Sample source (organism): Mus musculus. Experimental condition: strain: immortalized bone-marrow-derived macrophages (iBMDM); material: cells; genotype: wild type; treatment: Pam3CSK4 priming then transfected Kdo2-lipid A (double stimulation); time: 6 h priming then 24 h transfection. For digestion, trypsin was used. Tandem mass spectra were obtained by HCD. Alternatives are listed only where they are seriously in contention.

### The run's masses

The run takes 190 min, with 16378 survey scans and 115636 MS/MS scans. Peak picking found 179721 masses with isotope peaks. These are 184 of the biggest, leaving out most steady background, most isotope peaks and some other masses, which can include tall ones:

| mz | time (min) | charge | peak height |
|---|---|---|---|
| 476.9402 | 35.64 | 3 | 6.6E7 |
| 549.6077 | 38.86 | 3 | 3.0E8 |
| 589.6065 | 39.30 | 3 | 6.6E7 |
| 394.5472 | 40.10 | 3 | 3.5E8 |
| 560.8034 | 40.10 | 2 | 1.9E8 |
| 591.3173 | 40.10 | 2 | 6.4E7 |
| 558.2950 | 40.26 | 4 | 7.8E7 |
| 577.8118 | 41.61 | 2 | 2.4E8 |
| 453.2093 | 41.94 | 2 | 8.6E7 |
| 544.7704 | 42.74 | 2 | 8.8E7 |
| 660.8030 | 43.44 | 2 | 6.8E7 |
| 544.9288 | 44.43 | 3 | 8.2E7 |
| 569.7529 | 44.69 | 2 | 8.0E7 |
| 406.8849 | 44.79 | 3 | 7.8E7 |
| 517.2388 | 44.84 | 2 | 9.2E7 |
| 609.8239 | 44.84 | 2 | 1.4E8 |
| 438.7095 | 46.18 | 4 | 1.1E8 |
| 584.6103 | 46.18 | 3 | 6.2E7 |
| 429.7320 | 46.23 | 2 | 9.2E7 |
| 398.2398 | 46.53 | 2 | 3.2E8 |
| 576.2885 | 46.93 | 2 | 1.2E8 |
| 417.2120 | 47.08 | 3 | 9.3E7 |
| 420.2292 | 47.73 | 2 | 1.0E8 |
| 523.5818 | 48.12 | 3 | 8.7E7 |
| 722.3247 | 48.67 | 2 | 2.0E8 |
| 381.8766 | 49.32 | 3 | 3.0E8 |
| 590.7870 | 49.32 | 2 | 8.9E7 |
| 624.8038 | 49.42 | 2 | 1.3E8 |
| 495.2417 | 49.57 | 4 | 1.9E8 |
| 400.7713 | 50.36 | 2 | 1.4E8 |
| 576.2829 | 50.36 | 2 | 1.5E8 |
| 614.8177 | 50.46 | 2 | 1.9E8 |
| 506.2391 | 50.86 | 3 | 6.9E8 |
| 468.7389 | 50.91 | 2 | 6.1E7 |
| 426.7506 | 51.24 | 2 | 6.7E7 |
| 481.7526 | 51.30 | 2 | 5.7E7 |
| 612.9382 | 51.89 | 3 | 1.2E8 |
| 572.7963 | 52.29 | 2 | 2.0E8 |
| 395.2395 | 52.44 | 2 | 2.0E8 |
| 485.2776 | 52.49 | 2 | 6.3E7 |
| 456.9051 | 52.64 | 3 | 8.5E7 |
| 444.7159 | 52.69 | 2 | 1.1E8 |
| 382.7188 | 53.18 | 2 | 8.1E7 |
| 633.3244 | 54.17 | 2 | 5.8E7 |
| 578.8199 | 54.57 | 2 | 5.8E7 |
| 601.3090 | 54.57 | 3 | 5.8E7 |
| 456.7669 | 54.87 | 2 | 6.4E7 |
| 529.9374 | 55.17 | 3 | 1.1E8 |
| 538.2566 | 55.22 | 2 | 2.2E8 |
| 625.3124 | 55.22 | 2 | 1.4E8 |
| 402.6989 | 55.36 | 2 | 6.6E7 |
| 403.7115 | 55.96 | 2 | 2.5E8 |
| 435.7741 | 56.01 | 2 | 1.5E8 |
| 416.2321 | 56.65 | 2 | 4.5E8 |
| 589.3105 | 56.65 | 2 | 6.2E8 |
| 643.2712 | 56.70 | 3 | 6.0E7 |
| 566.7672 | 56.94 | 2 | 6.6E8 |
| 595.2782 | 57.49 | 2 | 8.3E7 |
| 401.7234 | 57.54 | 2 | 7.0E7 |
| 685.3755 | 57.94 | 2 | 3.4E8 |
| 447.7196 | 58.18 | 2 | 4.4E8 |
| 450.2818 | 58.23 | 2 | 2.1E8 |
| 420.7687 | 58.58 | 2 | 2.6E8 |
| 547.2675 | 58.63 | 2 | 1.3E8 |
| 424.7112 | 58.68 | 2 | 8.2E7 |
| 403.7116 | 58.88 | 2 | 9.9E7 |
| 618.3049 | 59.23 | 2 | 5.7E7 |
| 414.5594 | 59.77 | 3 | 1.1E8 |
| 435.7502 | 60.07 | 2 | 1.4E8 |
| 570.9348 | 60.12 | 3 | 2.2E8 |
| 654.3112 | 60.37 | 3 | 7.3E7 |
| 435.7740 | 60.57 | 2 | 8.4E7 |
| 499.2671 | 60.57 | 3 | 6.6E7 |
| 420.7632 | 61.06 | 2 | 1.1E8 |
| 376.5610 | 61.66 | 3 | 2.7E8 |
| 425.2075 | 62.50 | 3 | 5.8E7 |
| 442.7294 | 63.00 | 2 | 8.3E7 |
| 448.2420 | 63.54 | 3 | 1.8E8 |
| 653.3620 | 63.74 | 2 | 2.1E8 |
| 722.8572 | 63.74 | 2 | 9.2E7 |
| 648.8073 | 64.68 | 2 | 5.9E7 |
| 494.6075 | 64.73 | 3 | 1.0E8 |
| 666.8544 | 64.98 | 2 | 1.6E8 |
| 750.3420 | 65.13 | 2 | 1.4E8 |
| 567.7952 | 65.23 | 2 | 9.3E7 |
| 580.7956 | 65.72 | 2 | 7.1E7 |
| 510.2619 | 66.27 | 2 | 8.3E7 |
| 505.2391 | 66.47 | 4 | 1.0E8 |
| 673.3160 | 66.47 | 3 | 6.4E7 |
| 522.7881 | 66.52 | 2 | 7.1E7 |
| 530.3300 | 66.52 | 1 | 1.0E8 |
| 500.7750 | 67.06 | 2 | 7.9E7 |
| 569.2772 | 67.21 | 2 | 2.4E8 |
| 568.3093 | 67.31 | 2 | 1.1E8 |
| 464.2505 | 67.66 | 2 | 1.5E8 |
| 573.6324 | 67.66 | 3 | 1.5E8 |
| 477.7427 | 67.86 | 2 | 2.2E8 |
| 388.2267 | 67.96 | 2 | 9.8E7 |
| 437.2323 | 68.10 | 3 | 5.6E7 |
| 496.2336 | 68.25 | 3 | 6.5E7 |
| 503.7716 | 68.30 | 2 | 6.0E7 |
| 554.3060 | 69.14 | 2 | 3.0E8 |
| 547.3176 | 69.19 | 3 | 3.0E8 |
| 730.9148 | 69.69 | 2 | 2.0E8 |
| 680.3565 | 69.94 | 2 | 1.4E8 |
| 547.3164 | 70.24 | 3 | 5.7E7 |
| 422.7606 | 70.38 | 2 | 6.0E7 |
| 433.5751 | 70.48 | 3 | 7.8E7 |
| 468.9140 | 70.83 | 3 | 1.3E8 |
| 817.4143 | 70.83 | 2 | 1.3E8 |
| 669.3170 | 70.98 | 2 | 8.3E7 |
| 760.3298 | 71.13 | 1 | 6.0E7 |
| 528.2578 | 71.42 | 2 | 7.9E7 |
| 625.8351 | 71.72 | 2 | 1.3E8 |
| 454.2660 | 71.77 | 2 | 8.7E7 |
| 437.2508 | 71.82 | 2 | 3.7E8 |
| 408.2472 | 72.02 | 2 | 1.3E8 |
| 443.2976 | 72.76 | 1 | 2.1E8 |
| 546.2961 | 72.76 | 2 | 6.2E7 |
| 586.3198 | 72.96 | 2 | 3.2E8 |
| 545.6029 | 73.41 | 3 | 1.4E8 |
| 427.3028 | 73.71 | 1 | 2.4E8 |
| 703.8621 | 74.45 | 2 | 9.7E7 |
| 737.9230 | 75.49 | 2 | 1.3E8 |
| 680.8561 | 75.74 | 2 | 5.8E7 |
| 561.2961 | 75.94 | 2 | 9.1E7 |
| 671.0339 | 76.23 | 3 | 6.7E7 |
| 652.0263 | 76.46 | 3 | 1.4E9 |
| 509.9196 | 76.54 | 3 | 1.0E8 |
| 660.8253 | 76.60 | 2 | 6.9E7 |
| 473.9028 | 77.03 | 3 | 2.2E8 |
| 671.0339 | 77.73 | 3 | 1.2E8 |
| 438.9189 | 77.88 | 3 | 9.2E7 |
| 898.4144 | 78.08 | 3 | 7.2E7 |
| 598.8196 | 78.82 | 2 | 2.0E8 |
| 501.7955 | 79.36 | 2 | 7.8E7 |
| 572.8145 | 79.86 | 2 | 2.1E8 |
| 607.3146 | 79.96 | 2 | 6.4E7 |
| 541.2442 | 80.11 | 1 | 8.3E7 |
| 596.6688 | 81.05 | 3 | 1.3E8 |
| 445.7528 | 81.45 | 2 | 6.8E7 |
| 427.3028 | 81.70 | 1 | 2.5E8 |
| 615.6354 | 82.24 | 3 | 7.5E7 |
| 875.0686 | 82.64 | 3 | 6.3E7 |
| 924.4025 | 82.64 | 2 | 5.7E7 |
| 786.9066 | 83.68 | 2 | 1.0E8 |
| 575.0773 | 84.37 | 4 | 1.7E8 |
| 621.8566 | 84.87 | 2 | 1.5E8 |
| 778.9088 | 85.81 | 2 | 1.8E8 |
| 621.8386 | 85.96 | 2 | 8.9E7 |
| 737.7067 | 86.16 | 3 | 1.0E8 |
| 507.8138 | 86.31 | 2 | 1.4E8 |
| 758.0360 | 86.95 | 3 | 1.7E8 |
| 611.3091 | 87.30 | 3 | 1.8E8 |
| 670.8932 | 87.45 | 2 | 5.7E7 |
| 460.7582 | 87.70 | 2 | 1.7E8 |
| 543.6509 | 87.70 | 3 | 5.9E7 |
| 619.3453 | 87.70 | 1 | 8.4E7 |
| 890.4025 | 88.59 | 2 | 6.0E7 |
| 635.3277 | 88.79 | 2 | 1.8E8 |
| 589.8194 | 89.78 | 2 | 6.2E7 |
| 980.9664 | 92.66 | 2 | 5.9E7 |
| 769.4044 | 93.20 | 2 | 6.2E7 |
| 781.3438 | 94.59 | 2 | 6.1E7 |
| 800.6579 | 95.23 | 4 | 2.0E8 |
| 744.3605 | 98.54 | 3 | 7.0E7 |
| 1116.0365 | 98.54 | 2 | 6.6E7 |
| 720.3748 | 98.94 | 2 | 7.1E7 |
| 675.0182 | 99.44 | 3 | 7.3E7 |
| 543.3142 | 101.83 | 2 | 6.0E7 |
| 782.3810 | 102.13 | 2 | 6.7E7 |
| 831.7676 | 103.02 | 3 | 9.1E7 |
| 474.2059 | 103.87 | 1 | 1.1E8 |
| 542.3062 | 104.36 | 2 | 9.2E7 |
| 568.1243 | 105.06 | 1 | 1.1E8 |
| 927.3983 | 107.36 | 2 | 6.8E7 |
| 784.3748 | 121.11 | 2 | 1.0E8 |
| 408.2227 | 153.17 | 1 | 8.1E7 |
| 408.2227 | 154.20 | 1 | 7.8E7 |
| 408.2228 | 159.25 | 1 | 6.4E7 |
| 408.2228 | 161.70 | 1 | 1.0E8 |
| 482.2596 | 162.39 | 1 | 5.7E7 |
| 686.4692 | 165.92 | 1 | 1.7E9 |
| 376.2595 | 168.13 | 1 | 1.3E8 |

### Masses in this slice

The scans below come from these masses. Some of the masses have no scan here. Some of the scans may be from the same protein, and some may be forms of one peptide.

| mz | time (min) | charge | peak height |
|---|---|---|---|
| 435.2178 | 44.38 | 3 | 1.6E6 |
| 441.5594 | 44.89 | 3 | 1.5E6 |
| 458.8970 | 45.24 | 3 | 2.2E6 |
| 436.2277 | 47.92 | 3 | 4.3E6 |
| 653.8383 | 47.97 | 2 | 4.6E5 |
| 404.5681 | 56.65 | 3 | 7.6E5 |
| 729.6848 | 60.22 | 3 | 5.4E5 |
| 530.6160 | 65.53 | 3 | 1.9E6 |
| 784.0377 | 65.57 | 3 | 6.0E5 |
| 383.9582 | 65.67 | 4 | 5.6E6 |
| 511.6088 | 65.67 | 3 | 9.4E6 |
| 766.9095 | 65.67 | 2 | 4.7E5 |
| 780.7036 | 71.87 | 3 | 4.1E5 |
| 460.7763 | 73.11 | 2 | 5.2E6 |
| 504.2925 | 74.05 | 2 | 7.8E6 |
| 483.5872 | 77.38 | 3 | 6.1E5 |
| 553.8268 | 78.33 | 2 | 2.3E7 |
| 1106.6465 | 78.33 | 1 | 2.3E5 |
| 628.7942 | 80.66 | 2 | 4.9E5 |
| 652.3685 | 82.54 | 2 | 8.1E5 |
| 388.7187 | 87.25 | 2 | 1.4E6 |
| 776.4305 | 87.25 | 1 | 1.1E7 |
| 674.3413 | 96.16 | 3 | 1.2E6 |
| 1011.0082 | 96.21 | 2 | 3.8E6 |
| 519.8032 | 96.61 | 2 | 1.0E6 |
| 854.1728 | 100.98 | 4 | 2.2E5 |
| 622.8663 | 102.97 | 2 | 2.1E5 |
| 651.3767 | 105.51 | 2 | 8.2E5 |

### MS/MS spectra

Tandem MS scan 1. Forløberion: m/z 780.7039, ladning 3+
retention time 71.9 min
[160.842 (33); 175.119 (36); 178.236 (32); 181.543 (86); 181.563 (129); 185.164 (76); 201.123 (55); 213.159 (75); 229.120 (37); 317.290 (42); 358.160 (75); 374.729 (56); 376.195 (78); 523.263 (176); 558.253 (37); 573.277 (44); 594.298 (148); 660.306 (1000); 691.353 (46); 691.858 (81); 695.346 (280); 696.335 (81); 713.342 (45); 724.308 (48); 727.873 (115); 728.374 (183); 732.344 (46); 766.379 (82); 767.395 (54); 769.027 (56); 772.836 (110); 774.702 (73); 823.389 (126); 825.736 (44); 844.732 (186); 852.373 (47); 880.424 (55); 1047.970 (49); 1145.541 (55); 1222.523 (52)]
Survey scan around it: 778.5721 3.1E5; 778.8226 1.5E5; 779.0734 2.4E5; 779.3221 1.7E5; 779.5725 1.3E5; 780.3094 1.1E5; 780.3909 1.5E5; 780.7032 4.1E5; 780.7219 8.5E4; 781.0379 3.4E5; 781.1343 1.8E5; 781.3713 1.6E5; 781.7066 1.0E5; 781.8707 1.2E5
Candidate sequences:
#1 LDELQDKSESLSDNATAFSNR (confident)
Peak annotations: y1 +R (175.119); y3 +SN (376.195); y4 +F (523.263); y5 +A (594.298); y6 +T (695.346); y7 +A (766.379); y8 +N (880.424); b2 +LD (229.120); b3 +E (358.160); b10 (1145.541); b10++ (573.277); b15++ (823.389); y19-NH3++ (1047.970); a2 (201.123); precursor-H2O+++ (774.702)

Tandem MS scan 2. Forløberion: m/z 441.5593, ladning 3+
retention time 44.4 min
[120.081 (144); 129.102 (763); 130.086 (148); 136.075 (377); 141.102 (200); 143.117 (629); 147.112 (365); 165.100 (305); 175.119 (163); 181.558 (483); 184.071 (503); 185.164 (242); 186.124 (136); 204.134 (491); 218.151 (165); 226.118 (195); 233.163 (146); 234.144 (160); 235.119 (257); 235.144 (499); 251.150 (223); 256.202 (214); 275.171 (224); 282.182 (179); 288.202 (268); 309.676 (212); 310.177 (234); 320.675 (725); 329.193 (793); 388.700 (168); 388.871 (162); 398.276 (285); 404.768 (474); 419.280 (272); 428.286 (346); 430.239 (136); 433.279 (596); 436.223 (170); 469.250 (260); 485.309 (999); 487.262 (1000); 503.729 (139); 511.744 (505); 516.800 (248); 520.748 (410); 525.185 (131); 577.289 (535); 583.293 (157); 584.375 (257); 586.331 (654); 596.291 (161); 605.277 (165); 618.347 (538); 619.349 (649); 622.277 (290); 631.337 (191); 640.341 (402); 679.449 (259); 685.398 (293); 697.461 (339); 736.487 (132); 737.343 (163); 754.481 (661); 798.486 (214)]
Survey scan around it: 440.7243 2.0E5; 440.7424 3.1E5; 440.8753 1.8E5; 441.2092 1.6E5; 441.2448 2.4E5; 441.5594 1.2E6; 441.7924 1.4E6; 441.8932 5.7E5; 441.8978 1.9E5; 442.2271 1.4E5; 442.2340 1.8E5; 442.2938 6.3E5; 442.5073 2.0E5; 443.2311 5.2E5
Candidate sequences:
#1 NC(+57.02)P(+15.99)HIVVGTPGR (doubtful)
#2 NC(+57.02)PH(+15.99)IVVGTPGR (doubtful)
Peak annotations, assuming the first: y1 +R (175.119); y3 +PG (329.193); y3++ (165.100); y4 +T (430.239); y5 +G (487.262); y6 +V (586.331); y7 +V (685.398); y8 +I (798.486); b4 (525.185); b6 +IV (737.343); y5-H2O (469.250)

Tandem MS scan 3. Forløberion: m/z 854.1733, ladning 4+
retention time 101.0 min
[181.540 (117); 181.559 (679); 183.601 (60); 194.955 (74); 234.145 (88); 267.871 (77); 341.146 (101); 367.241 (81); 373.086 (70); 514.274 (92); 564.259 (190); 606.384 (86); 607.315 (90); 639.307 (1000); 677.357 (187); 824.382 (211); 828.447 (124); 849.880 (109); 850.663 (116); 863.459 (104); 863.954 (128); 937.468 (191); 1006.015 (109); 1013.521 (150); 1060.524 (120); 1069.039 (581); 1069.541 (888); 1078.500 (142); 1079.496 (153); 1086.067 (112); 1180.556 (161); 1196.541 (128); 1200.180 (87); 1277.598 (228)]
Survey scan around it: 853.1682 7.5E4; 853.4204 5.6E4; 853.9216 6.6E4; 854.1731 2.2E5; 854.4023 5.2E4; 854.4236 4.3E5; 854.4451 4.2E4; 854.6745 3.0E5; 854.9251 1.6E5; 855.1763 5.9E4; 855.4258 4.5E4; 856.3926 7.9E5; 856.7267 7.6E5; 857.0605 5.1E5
Candidate sequences:
#1 LVDKNIFSFYLNRDPEGQPGGELM(+15.99)LGGTDSK (fairly confident)
Peak annotations: y2 +SK (234.145); y6 (564.259); y7 +L (677.357); y8 +M(+15.99) (824.382); y9 +L (937.468); y12 +GGE (1180.556); y13 +P (1277.598); y13++ (639.307); b14++ (863.459); b18++ (1069.039); b18-NH3++ (1060.524); internal-PGGE (341.146); b14++ isotope (863.954); b18++ isotope (1069.541)

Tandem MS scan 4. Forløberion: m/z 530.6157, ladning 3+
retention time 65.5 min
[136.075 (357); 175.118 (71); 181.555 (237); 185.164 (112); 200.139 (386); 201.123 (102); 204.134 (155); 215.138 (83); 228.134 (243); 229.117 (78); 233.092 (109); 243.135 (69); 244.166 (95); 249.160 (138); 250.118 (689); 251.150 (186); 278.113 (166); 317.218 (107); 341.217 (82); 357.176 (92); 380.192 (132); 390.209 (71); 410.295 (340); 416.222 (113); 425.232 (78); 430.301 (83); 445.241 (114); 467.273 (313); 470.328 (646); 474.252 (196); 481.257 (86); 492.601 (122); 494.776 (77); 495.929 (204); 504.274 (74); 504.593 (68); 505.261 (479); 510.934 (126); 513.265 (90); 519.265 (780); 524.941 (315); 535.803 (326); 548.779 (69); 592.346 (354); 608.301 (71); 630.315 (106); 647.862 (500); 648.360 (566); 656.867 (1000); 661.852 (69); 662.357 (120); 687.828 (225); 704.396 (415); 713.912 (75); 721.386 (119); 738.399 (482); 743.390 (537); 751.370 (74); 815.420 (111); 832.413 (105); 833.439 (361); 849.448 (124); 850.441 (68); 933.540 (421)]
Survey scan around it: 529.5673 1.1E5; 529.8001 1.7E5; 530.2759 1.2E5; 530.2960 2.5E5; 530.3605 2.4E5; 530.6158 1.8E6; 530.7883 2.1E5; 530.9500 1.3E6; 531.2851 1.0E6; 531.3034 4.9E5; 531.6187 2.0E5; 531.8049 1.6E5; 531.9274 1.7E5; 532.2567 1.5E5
Candidate sequences: no confident match

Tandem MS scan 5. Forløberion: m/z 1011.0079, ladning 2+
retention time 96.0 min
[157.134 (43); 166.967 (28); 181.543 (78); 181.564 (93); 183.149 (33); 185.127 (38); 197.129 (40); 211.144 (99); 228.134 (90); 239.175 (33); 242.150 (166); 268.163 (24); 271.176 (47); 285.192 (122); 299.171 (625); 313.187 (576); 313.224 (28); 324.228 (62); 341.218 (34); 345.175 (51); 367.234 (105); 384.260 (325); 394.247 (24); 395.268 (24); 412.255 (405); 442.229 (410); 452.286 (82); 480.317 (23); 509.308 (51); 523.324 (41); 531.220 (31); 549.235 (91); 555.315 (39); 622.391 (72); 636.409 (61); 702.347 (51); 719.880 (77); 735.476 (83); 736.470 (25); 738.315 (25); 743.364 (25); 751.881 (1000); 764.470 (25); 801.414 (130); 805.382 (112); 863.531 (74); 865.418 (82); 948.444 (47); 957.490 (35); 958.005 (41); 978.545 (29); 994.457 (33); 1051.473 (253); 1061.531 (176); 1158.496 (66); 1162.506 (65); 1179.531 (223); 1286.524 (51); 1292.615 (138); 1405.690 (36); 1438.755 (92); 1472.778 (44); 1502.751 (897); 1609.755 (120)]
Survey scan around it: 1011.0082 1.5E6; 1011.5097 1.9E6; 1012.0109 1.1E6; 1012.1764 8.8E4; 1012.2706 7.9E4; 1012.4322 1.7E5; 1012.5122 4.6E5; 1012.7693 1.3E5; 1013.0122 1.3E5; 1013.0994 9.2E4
Candidate sequences: unknown

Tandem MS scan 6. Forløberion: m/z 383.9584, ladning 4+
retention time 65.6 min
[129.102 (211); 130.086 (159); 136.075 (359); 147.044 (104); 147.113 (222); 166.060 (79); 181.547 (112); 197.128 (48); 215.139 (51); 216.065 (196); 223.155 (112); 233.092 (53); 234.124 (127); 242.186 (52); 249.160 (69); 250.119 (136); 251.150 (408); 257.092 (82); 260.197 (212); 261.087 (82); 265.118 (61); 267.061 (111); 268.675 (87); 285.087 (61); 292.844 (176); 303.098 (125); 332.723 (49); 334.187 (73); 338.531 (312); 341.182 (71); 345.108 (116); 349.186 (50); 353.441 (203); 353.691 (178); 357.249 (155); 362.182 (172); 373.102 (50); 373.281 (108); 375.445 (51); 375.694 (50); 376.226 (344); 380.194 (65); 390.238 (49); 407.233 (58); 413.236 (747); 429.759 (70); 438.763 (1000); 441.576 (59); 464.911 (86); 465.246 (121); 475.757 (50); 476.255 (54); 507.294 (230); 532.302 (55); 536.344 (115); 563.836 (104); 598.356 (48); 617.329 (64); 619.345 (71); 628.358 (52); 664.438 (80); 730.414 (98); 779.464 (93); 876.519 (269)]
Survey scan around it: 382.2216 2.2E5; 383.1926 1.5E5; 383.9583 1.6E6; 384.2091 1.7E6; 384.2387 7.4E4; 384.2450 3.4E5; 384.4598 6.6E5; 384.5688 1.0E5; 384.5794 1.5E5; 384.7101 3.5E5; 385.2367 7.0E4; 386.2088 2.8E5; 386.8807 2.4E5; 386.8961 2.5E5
Candidate sequences:
#1 NYELHPDKYILK (confident)
Peak annotations: y1 +K (147.113); y2 +L (260.197); y3 +I (373.281); y4 +Y (536.344); y4++ (268.675); y5 +K (664.438); y5++ (332.723); y6 +D (779.464); y6++ (390.238); y7 +P (876.519); y7++ (438.763); y7+++ (292.844); y8++ +H (507.294); y8+++ (338.531); y9++ +L (563.836); y9+++ (376.226); y10++ +E (628.358); y1-H2O (129.102); y1-NH3 (130.086); y2-H2O (242.186); y7-H2O++ (429.759); y10-H2O++ (619.345); b2-NH3 (261.087); a2 (250.119); internal-LH-CO (223.155); internal-LH (251.150); internal-PDK (341.182); internal-ELH-H2O (362.182); internal-ELH (380.194); internal-PDKYI (617.329); internal-PDKYIL (730.414); Y immonium (136.075)

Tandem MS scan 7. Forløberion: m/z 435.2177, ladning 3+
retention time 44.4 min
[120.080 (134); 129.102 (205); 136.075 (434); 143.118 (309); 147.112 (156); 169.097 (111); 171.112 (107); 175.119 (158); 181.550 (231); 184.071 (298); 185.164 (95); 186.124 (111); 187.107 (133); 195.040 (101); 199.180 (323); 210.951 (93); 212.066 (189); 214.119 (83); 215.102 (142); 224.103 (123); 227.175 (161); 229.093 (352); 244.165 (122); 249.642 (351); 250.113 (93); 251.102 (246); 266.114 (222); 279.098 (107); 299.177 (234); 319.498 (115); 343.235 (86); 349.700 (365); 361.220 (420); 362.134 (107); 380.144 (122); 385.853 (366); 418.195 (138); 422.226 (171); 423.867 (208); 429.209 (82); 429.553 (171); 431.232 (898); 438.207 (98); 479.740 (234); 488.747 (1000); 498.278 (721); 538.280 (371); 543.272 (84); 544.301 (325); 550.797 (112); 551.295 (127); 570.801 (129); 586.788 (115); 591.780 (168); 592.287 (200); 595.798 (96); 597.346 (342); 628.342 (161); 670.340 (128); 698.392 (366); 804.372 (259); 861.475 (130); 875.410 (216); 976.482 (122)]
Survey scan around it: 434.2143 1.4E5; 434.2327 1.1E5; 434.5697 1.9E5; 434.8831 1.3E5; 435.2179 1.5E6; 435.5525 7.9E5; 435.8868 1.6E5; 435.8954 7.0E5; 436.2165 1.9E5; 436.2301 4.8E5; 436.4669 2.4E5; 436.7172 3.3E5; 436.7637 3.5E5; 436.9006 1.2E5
Candidate sequences:
#1 NNVDYTVHSVR (confident)
Peak annotations: y1 +R (175.119); y3 +SV (361.220); y4 +H (498.278); y4++ (249.642); y5 +V (597.346); y5++ (299.177); y6 +T (698.392); y6++ (349.700); y7++ +Y (431.232); y8 +D (976.482); y8++ (488.747); y9++ +V (538.280); b2 +NN (229.093); y7-H2O++ (422.226); y8-H2O++ (479.740); y10-NH3++ (586.788); b2-NH3 (212.066); internal-SV-H2O (169.097); internal-NV-CO (186.124); internal-SV (187.107); internal-NV (214.119); internal-VD (215.102); internal-DY-CO (251.102); internal-DY (279.098); internal-DYT-H2O (362.134); internal-DYT (380.144); Y immonium (136.075)

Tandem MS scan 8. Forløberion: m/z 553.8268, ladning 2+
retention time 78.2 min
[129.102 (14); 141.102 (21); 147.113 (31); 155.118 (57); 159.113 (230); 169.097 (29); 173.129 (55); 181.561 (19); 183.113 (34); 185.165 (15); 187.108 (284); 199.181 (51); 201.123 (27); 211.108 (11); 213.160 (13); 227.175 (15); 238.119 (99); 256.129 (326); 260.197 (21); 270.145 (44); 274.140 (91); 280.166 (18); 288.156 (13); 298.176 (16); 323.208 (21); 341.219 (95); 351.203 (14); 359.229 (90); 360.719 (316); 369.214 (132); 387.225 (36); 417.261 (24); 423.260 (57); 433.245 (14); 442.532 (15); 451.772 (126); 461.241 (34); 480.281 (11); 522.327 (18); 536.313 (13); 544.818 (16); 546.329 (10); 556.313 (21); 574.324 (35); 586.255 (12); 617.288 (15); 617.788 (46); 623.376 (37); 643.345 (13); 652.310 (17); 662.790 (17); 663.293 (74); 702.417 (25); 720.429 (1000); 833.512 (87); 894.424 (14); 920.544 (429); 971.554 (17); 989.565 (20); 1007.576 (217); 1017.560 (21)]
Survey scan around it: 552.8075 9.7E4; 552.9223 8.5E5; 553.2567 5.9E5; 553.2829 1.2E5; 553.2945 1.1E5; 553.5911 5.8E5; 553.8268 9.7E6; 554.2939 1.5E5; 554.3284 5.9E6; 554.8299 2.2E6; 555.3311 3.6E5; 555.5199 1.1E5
Candidate sequences:
#1 VSSLPTVYLK (confident)
Peak annotations: y1 +K (147.113); y2 +L (260.197); y3 +Y (423.260); y4 +V (522.327); y5 +T (623.376); y6 +P (720.429); y6++ (360.719); y7 +L (833.512); y7++ (417.261); y8 +S (920.544); y9 +S (1007.576); b2 +VS (187.108); b3 +S (274.140); b4 +L (387.225); y1-H2O (129.102); y6-H2O (702.417); y8-H2O++ (451.772); y9-H2O (989.565); b2-H2O (169.097); b3-H2O (256.129); b4-H2O (369.214); a2 (159.113); a4 (359.229); precursor-H2O++ (544.818); internal-SL-CO (173.129); internal-SL-H2O (183.113); internal-SL (201.123); internal-SSL-H2O (270.145); internal-SLP-H2O (280.166); internal-SSL (288.156); internal-SLP (298.176); internal-PTVY (461.241); internal-PTVYL (574.324)

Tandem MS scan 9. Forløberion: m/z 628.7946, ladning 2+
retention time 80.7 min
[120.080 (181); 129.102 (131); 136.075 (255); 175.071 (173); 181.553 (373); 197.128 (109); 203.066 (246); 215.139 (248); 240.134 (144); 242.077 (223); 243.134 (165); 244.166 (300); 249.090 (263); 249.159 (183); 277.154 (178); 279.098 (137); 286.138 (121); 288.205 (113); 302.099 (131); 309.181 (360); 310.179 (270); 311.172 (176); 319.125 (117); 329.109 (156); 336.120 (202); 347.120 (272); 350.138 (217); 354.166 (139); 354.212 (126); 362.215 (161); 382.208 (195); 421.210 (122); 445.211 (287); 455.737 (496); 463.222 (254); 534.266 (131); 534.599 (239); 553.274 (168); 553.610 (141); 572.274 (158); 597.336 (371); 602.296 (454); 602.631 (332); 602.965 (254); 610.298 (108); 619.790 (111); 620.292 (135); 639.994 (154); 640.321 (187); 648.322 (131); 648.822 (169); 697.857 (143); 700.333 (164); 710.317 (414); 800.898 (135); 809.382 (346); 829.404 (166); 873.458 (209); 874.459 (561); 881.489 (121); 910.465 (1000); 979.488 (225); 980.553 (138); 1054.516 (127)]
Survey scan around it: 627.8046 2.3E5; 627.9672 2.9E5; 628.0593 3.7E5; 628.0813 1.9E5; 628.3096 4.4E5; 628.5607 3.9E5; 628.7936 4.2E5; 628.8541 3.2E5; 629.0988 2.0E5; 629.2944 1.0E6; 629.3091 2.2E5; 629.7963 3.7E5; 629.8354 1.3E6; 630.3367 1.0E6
Candidate sequences:
#1 DSGSPLQFDYK (confident)
Peak annotations: y2 +YK (310.179); y4 +FD (572.274); y5 +Q (700.333); y7 +PL (910.465); y7++ (455.737); y9 +GS (1054.516); b2 +DS (203.066); b4 +GS (347.120); y1-H2O (129.102); y8-H2O (979.488); b3-H2O (242.077); b4-H2O (329.109); a2 (175.071); a4 (319.125); precursor-H2O++ (619.790); precursor-NH3++ (620.292); F immonium (120.080); Y immonium (136.075)

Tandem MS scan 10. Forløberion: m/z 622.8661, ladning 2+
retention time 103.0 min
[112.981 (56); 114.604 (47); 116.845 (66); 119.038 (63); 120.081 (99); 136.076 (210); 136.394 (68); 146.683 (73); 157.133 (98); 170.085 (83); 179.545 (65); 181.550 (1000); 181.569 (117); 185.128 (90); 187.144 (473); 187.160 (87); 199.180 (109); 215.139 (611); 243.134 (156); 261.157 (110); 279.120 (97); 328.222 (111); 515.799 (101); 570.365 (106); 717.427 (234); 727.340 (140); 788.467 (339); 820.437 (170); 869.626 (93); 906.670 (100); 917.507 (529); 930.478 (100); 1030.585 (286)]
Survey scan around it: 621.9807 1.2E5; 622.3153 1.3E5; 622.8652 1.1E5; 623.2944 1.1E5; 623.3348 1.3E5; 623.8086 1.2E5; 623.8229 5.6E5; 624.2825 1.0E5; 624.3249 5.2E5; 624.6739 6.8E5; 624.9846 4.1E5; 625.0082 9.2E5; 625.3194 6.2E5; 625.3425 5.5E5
Candidate sequences:
#1 TLIEAFPVLGGK (confident)
Peak annotations: y3 +GGK (261.157); y6 +PVL (570.365); y7 +F (717.427); y8 +A (788.467); y9 +E (917.507); y10 +I (1030.585); y10++ (515.799); b2 +TL (215.139); b3 +I (328.222); a2 (187.144); internal-IE (243.134); F immonium (120.081)

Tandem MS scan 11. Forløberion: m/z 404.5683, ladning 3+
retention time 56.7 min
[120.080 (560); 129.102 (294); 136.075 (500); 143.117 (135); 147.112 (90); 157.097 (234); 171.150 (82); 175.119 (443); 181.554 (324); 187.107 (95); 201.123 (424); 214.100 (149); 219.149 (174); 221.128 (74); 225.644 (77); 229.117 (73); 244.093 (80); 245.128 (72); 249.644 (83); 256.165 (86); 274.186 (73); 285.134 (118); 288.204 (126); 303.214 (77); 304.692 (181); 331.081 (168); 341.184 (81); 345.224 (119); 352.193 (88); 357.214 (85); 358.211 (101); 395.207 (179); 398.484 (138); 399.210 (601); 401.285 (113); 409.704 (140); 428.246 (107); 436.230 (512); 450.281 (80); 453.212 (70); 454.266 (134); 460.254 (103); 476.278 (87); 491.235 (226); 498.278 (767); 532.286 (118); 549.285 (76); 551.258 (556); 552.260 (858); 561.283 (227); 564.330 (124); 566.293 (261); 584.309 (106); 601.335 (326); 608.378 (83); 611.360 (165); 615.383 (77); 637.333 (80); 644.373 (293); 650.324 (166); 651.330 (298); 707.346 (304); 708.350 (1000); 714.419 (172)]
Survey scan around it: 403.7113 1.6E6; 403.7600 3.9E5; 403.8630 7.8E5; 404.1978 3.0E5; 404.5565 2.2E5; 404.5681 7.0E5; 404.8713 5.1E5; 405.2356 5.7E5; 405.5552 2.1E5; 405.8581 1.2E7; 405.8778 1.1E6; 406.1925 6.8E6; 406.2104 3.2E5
Candidate sequences:
#1 KDLPFIVSHR (confident)
Peak annotations: y1 +R (175.119); y3 +SH (399.210); y4 +V (498.278); y4++ (249.644); y5 +I (611.360); y7++ +PF (428.246); b3 +KDL (357.214); b4 +P (454.266); b5 +F (601.335); b6 +I (714.419); y8-NH3++ (476.278); b5-NH3 (584.309); internal-LPF (358.211); F immonium (120.080)

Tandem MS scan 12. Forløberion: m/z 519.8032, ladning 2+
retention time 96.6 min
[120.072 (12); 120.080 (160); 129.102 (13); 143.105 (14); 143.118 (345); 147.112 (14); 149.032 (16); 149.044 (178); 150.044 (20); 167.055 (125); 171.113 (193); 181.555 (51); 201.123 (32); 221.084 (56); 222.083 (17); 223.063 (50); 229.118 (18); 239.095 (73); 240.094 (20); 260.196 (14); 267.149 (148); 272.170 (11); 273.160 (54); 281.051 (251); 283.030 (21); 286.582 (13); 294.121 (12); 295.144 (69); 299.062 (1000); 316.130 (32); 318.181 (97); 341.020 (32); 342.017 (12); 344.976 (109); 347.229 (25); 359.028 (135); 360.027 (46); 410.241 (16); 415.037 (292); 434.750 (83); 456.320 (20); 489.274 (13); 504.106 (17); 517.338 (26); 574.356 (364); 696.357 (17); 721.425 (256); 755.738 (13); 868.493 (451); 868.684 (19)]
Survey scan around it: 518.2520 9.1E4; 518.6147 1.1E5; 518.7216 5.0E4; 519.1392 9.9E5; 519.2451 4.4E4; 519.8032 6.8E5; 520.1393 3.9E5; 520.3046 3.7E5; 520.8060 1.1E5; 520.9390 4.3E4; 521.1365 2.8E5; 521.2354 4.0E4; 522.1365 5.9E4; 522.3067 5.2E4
Candidate sequences:
#1 AVFFGGLSIK (confident)
Peak annotations: y1 +K (147.112); y2 +I (260.196); y3 +S (347.229); y5 +GL (517.338); y6 +G (574.356); y7 +F (721.425); y8 +F (868.493); y8++ (434.750); b2 +AV (171.113); b3 +F (318.181); y1-H2O (129.102); a2 (143.118); F immonium (120.080)

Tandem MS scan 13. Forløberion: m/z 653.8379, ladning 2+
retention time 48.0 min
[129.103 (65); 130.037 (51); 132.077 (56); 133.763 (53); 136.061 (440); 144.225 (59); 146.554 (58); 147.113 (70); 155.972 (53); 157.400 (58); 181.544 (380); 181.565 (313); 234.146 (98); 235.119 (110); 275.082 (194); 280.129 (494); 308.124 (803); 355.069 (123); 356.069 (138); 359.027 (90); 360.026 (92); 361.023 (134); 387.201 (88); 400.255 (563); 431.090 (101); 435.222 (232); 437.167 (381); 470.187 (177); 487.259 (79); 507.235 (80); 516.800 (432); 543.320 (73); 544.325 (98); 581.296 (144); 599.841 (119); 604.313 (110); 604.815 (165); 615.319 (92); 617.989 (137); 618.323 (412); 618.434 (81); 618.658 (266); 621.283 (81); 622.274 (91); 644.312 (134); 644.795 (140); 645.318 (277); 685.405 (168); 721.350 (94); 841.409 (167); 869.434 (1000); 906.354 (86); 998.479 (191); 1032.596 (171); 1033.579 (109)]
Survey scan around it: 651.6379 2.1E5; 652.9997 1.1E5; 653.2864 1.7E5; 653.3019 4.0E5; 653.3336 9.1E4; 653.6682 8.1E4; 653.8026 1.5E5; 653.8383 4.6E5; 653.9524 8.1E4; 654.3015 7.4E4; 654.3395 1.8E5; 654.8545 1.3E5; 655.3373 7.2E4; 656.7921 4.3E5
Candidate sequences:
#1 NC(+57.02)PHIVVGTPGR (fairly confident)
Peak annotations: y5 (487.259); y7 +VV (685.405); y10 +PHI (1032.596); y10++ (516.800); b2 +NC(+57.02) (275.082); b5 +PHI (622.274); b6 +V (721.350); precursor-NH3++ (645.318)

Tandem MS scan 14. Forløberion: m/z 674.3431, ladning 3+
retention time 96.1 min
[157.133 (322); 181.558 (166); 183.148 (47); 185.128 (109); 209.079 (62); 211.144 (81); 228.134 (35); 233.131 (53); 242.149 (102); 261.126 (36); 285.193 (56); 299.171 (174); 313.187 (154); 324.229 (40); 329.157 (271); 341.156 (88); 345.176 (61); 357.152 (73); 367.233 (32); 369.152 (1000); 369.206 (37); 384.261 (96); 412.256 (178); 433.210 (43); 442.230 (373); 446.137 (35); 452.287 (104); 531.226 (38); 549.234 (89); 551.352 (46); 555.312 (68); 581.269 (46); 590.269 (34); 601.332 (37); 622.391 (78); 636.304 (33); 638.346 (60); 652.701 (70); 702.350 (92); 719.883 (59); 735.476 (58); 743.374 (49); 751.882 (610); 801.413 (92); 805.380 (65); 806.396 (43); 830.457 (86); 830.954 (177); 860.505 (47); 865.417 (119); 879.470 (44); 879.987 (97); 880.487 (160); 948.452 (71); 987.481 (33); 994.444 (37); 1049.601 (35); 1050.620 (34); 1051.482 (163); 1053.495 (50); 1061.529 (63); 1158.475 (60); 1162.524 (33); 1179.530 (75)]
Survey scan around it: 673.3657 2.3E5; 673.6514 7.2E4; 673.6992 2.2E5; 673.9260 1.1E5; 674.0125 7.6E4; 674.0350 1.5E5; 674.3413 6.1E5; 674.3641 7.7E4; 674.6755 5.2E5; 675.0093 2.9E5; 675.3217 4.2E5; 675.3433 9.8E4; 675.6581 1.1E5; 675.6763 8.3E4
Candidate sequences:
#1 AIGAVPLIQGEYM(+15.99)IP(+15.99)C(+57.02)EK (doubtful)
Peak annotations: y4 (549.234); y9 (1158.475); y13++ (805.380); b2 +AI (185.128); b3 +G (242.149); b4 +A (313.187); b5 +V (412.256); b7 +PL (622.391); b8 +I (735.476); b11 +QGE (1049.601); y4-H2O (531.226); a2 (157.133); a4 (285.193); a5 (384.261)

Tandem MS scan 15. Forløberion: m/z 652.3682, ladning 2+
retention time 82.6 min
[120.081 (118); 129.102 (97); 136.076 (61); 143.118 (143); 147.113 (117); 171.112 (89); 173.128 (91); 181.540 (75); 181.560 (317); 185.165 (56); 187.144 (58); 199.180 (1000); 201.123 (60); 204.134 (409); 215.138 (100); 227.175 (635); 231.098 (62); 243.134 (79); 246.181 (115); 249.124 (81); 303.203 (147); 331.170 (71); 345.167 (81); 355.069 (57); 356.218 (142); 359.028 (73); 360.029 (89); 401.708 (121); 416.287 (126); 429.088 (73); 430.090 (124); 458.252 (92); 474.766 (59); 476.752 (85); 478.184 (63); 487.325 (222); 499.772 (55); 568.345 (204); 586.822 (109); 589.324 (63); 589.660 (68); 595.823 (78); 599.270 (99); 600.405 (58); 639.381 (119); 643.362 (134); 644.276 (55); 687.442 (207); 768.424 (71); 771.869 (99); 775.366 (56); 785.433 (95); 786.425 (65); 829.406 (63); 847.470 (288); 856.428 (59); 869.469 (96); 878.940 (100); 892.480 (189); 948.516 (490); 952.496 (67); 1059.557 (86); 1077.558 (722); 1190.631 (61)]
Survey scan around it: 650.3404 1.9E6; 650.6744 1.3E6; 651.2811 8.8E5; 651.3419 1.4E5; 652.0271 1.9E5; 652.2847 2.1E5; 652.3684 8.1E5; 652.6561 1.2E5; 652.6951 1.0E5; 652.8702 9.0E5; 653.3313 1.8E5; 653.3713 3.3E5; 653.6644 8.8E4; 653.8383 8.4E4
Candidate sequences:
#1 LLETC(+57.02)SIALVGK (confident)
Peak annotations: y1 +K (147.113); y2 +G (204.134); y3 +V (303.203); y4 +L (416.287); y5 +A (487.325); y6 +I (600.405); y7 +S (687.442); y8 +C(+57.02) (847.470); y9 +T (948.516); y9++ (474.766); y10 +E (1077.558); y11 +L (1190.631); y11++ (595.823); b2 +LL (227.175); b3 +E (356.218); y1-H2O (129.102); y10-H2O (1059.557); y11-H2O++ (586.822); a2 (199.180); precursor-H2O++ (643.362); internal-SI-CO (173.128); internal-SI (201.123); internal-LE-CO (215.138); internal-ET (231.098); internal-LE (243.134)

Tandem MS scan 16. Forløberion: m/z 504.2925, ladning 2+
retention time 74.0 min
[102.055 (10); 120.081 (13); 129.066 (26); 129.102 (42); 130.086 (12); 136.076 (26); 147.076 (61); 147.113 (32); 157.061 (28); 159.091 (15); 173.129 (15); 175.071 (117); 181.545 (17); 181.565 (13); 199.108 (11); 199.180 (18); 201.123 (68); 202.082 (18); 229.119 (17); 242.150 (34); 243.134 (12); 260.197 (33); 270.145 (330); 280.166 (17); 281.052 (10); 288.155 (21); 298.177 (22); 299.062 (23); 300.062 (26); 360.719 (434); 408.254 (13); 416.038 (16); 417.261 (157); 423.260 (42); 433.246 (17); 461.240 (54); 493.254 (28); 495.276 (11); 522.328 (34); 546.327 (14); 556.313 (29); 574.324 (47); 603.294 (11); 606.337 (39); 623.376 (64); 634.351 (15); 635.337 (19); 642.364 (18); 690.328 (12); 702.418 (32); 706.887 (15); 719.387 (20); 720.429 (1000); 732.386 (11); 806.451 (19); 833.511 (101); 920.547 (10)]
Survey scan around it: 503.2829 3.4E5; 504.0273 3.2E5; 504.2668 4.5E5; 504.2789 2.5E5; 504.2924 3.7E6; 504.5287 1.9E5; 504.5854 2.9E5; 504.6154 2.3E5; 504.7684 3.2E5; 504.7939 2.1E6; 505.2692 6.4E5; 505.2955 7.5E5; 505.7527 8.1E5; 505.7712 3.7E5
Compared with scan 8, this peptide measures about 99.07 Da lighter. Shared peaks include that scan's y3, y4, y5, y6, y6++, y7, y7++ and y8. Moved by the same mass: scan 8's b3 to 175.071 (b2 here), b4 to 288.155 (b3 here).
Candidate sequences:
#1 SSLPTVYLK (confident)
Peak annotations: y1 +K (147.113); y2 +L (260.197); y3 +Y (423.260); y4 +V (522.328); y5 +T (623.376); y6 +P (720.429); y6++ (360.719); y7 +L (833.511); y7++ (417.261); y8 +S (920.547); b2 +SS (175.071); b3 +L (288.155); y1-H2O (129.102); y1-NH3 (130.086); y6-H2O (702.418); y7-H2O++ (408.254); b2-H2O (157.061); b3-H2O (270.145); a2 (147.076); internal-SL-CO (173.129); internal-PT (199.108); internal-SL (201.123); internal-SLP-H2O (280.166); internal-SLP (298.177); internal-PTVY (461.240); internal-PTVYL (574.324); Y immonium (136.076)

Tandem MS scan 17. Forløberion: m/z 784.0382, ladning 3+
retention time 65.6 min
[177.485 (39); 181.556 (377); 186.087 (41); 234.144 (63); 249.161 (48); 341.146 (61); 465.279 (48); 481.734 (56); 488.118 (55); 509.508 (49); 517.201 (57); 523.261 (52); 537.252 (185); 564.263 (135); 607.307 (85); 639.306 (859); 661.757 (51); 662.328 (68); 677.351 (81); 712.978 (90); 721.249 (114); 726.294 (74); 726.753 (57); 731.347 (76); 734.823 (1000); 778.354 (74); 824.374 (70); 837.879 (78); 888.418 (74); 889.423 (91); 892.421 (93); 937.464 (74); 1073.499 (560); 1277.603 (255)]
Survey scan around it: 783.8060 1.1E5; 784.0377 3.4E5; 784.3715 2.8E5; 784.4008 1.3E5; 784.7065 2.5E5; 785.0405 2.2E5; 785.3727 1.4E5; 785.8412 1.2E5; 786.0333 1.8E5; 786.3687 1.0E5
Against scan 3, this peptide measures about 1063.57 Da lighter. Recurring here: scan 3's y2, y6, y7, y8, y9, y13 and y13++. Moved by the same mass, divided by the ion's charge: scan 3's b18++ to 537.252 (b9++ here).
Candidate sequences:
#1 YLNRDPEGQPGGELM(+15.99)LGGTDSK (fairly confident)
Peak annotations: y2 +SK (234.144); y6 (564.263); y7 +L (677.351); y8 +M(+15.99) (824.374); y9 +L (937.464); y13 (1277.603); y13++ (639.306); b5 (662.328); b7 +PE (888.418); b9 +GQ (1073.499); b9++ (537.252); y13-CH4SO++ (607.307); a2 (249.161); precursor-NH3+++ (778.354); internal-GQ (186.087); internal-PGGE (341.146)

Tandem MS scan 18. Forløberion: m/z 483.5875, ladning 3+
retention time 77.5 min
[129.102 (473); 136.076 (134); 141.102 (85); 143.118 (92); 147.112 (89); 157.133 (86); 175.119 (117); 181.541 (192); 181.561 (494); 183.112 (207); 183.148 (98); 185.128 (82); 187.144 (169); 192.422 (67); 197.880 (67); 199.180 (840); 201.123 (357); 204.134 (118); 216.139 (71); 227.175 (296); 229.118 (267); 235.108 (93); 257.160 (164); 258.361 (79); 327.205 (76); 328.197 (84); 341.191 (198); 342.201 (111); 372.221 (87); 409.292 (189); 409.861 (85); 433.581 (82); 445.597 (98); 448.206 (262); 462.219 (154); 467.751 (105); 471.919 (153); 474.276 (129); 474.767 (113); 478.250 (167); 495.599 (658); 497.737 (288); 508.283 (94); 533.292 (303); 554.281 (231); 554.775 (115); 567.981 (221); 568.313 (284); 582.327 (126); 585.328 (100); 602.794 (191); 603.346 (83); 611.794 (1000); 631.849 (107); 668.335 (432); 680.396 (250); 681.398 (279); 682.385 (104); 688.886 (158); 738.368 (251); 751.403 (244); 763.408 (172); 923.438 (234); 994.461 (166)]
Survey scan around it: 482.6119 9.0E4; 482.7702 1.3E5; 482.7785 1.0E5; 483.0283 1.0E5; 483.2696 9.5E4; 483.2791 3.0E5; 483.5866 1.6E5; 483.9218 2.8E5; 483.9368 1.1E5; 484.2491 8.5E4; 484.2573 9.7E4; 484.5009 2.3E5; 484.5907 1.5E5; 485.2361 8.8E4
Candidate sequences:
#1 ILDIAC(+57.02)WVHH(+57.02)K (leaning)
Peak annotations: y1 +K (147.112); y2 +H(+57.02) (341.191); y3 +H (478.250); y5 +WV (763.408); y6 +C(+57.02) (923.438); y6++ (462.219); y7 +A (994.461); y7++ (497.737); y8++ +I (554.281); y9++ +D (611.794); y10++ +L (668.335); b2 +IL (227.175); b3 +D (342.201); b9++ (554.775); y1-H2O (129.102); y9-H2O++ (602.794); a2 (199.180)

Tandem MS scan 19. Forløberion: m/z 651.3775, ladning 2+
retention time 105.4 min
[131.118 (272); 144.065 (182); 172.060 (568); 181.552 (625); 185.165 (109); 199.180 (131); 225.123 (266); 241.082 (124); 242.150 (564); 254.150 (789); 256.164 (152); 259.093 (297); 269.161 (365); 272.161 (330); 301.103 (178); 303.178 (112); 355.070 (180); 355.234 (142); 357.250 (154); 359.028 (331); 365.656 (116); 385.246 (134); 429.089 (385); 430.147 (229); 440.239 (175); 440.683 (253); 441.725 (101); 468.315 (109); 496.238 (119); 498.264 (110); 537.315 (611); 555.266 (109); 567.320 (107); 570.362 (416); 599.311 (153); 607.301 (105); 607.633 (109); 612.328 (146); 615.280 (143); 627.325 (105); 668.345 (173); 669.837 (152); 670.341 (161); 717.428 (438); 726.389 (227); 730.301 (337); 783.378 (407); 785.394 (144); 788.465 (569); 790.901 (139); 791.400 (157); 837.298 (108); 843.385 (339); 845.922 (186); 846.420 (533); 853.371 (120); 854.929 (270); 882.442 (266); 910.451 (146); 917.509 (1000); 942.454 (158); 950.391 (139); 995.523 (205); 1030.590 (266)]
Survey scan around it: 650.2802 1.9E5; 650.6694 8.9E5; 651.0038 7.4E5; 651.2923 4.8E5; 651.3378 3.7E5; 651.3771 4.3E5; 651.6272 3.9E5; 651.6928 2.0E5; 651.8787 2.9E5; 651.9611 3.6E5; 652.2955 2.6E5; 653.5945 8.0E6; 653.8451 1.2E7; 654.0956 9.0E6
Compared with scan 10, the neutral mass is about 57.02 Da heavier. Shared peaks include that scan's y6, y7, y8, y9 and y10. Moved by the same mass: that scan's b2 to 272.161 (b3 here), b3 to 385.246 (b4 here).
Candidate sequences:
#1 GTLIEAFPVLGGK (fairly confident)
Peak annotations: y6 (570.362); y7 +F (717.428); y8 +A (788.465); y9 +E (917.509); y10 +I (1030.590); b3 +GTL (272.161); b4 +I (385.246); b3-H2O (254.150); b6-H2O (567.320); a4 (357.250)
Likely also present: LQQELDDLLVDLDHQR, 3+, precursor 650.67. Ions: b2 (242.150); y2 (303.178); y3 (440.239); y4 (555.266); y5 (668.345); y6 (783.378); y7 (882.442); y8 (995.523)

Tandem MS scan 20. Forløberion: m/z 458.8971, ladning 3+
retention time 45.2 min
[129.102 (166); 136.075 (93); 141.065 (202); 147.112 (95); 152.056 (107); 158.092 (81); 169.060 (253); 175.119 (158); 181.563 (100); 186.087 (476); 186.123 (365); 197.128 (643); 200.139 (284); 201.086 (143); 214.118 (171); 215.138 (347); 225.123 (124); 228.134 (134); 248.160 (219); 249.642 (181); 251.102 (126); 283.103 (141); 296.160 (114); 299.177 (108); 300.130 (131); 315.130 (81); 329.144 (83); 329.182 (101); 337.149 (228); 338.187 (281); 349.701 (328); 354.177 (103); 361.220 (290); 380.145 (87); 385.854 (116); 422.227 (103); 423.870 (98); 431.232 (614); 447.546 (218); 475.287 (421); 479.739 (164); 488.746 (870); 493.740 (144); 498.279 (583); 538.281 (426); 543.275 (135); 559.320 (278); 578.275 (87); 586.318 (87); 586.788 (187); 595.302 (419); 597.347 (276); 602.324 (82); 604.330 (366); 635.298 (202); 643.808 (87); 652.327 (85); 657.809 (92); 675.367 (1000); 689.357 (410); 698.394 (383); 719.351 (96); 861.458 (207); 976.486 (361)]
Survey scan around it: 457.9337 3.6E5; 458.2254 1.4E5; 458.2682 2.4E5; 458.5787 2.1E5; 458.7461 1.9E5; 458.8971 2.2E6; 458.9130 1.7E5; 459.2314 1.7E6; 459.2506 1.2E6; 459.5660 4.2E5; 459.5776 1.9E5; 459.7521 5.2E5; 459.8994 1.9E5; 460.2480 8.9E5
Relative to scan 7, the neutral mass is about 71.04 Da heavier. The peaks in common include scan 7's y5, y5++, y6, y6++, y7++, y8, y8++ and y9++. Moved by the same mass: scan 7's b2 to 300.130 (b3 here).
Candidate sequences:
#1 ANNVDYTVHSVR (confident)
Peak annotations: y1 +R (175.119); y3 +SV (361.220); y4 +H (498.279); y4++ (249.642); y5 +V (597.347); y5++ (299.177); y6 +T (698.394); y6++ (349.701); y7 +Y (861.458); y7++ (431.232); y8 +D (976.486); y8++ (488.746); y9++ +V (538.281); y10++ +N (595.302); y11++ +N (652.327); b2 +AN (186.087); b3 +N (300.130); y7-H2O++ (422.227); y8-H2O++ (479.739); y10-NH3++ (586.788); y11-NH3++ (643.808); b2-NH3 (169.060); b3-NH3 (283.103); a2 (158.092); internal-NV-CO (186.123); internal-NV (214.118); internal-NVD (329.144); internal-DYT (380.145); Y immonium (136.075)

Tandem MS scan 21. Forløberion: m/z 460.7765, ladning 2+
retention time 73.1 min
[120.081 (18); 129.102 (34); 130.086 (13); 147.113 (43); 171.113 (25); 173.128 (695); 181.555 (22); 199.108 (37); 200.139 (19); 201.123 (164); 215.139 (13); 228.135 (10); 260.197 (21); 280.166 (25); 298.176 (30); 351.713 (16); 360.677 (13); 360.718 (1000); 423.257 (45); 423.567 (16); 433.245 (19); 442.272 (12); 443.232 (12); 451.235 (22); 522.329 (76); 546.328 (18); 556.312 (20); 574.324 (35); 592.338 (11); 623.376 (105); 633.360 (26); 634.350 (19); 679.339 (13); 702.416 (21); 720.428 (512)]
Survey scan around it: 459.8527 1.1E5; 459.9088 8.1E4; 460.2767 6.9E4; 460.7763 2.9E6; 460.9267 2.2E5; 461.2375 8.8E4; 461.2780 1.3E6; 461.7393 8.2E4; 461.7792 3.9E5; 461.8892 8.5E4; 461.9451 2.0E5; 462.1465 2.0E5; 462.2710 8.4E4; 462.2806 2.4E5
Against scan 16, the neutral mass is about 87.03 Da lighter. Shared peaks include scan 16's y1, y2, y3, y4, y5, y6 and y6++. Moved by the same mass: scan 16's b3 to 201.123 (b2 here).
Candidate sequences:
#1 SLPTVYLK (confident)
Peak annotations: y1 +K (147.113); y2 +L (260.197); y3 +Y (423.257); y4 +V (522.329); y5 +T (623.376); y6 +P (720.428); y6++ (360.718); b2 +SL (201.123); b3 +P (298.176); y1-H2O (129.102); y1-NH3 (130.086); y6-H2O (702.416); y6-H2O++ (351.713); b3-H2O (280.166); a2 (173.128); internal-PT-CO (171.113); internal-PT (199.108); internal-PTVYL (574.324)

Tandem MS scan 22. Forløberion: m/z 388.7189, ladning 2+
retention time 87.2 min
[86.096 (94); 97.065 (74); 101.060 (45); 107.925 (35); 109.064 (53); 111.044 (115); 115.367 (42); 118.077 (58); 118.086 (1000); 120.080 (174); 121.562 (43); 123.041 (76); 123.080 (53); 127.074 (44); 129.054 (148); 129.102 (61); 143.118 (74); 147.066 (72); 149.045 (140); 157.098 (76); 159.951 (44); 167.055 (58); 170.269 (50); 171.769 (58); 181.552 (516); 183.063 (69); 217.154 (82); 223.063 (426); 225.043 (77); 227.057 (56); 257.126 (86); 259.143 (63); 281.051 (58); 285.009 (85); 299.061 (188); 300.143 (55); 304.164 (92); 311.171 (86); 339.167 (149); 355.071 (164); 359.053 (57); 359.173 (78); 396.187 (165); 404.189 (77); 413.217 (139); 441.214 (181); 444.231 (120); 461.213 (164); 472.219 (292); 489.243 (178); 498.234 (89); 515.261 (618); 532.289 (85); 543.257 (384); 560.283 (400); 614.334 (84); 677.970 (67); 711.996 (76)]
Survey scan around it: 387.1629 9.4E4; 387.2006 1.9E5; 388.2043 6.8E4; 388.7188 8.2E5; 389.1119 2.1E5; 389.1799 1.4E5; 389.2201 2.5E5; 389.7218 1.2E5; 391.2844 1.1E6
Candidate sequences:
#1 VGFANAVV (fairly confident)
Peak annotations: y1 +V (118.086); y2 +V (217.154); b2 +VG (157.098); b3 +F (304.164); b5 +AN (489.243); b6 +A (560.283); b5-NH3 (472.219); b6-NH3 (543.257); a2 (129.102); a6 (532.289); internal-ANA (257.126); internal-FANA (404.189); F immonium (120.080)

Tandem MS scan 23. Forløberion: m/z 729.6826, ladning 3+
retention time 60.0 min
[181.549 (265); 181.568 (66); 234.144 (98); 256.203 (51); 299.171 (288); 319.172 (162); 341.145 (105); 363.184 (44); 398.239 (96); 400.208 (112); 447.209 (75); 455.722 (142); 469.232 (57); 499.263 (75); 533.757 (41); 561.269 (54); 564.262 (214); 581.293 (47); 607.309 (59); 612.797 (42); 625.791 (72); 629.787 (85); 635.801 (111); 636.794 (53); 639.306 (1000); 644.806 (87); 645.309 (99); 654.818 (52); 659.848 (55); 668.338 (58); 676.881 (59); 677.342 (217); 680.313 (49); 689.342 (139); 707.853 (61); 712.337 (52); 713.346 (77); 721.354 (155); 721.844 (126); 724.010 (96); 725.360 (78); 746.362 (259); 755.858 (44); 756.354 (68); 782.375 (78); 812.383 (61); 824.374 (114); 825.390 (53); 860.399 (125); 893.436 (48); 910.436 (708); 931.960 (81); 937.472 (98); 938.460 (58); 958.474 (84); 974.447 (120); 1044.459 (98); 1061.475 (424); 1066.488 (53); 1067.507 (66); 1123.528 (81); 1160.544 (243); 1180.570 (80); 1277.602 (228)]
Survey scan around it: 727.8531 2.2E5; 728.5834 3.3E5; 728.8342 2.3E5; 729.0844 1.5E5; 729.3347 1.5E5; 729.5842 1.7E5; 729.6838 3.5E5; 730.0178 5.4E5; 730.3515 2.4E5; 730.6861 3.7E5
Against scan 17, this peptide measures about 163.07 Da lighter. The peaks in common include scan 17's y2, y6, y7, y8, y9, y13 and y13++. Moved by the same mass, divided by the ion's charge: that scan's b5 to 499.263 (b4 here), b7 to 725.360 (b6 here), b9 to 910.436 (b8 here), b9++ to 455.722 (b8++ here).
Candidate sequences:
#1 LNRDPEGQPGGELM(+15.99)LGGTDSK (confident)
Peak annotations: y2 +SK (234.144); y6 (564.262); y7 +L (677.342); y8 +M(+15.99) (824.374); y9 +L (937.472); y9++ (469.232); y10 +E (1066.488); y10++ (533.757); y11 +G (1123.528); y12 +G (1180.570); y13 +P (1277.602); y13++ (639.306); b4 (499.263); b6 +PE (725.360); b6++ (363.184); b7 +G (782.375); b8 +Q (910.436); b8++ (455.722); b11++ +PGG (561.269); b12++ +E (625.791); b14++ +LM(+15.99) (755.858); b15++ +L (812.383); y13-CH4SO++ (607.309); b8-NH3++ (447.209); b17-H2O++ (860.399); precursor-NH3+++ (724.010); internal-PGGE (341.145); b14++ isotope (756.354)

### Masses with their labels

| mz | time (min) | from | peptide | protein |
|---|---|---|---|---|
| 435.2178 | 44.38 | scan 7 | NNVDYTVHSVR | Tpp2 |
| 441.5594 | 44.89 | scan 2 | NC(+57.02)P(+15.99)HIVVGTPGR (only a guess) | Ddx39b, if the peptide is right |
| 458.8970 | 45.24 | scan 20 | ANNVDYTVHSVR | Tpp2 |
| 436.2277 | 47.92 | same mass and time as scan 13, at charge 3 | NC(+57.02)PHIVVGTPGR | Ddx39b |
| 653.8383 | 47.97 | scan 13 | NC(+57.02)PHIVVGTPGR | Ddx39b |
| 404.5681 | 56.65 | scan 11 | KDLPFIVSHR | Tpp2 |
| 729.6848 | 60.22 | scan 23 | LNRDPEGQPGGELM(+15.99)LGGTDSK | Ctsd |
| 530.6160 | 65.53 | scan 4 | unassigned | - |
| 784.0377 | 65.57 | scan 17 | YLNRDPEGQPGGELM(+15.99)LGGTDSK | Ctsd |
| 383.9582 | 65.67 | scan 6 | NYELHPDKYILK | Ctsd |
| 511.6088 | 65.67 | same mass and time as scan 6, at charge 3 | NYELHPDKYILK | Ctsd |
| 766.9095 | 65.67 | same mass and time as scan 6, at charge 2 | NYELHPDKYILK | Ctsd |
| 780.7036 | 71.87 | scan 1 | LDELQDKSESLSDNATAFSNR | Vamp4 |
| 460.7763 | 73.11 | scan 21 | SLPTVYLK | Ctsd |
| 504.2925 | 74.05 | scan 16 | SSLPTVYLK | Ctsd |
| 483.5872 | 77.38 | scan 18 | ILDIAC(+57.02)WVHH(+57.02)K (uncertain) | Ctsd, if the peptide is right |
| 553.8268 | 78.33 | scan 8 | VSSLPTVYLK | Ctsd |
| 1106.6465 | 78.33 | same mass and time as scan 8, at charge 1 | VSSLPTVYLK | Ctsd |
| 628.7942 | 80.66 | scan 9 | DSGSPLQFDYK | Rrp1b |
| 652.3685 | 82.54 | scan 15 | LLETC(+57.02)SIALVGK | Ctps1 |
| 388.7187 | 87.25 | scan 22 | VGFANAVV | Ctsd |
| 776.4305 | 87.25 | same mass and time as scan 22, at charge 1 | VGFANAVV | Ctsd |
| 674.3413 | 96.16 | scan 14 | AIGAVPLIQGEYM(+15.99)IP(+15.99)C(+57.02)EK (only a guess) | Ctsd, if the peptide is right |
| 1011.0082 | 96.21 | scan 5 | unassigned | - |
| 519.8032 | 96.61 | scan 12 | AVFFGGLSIK | Ddx39b |
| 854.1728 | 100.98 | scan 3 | LVDKNIFSFYLNRDPEGQPGGELM(+15.99)LGGTDSK | Ctsd |
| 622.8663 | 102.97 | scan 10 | TLIEAFPVLGGK | Tpp2 |
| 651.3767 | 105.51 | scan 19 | GTLIEAFPVLGGK | Tpp2 |

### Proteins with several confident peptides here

- Scans 3, 6, 8, 16, 17, 21, 22 and 23: 8 peptides of Cathepsin D (Ctsd, P18242). These scans cover residues 221-251, 330-339, 344-355 and 402-409 of its 410 residues. Scans 14 and 18 may belong here too.
- Scans 7, 10, 11, 19 and 20: 5 peptides of Tripeptidyl-peptidase 2 (Tpp2, Q64514). These scans cover residues 468-479, 716-728 and 904-913 of its 1262 residues.
- Scans 12 and 13: 2 peptides of Spliceosome RNA helicase Ddx39b (Ddx39b, Q9Z1N5). These scans cover residues 146-155 and 164-175 of its 428 residues. Scan 2 may belong here too.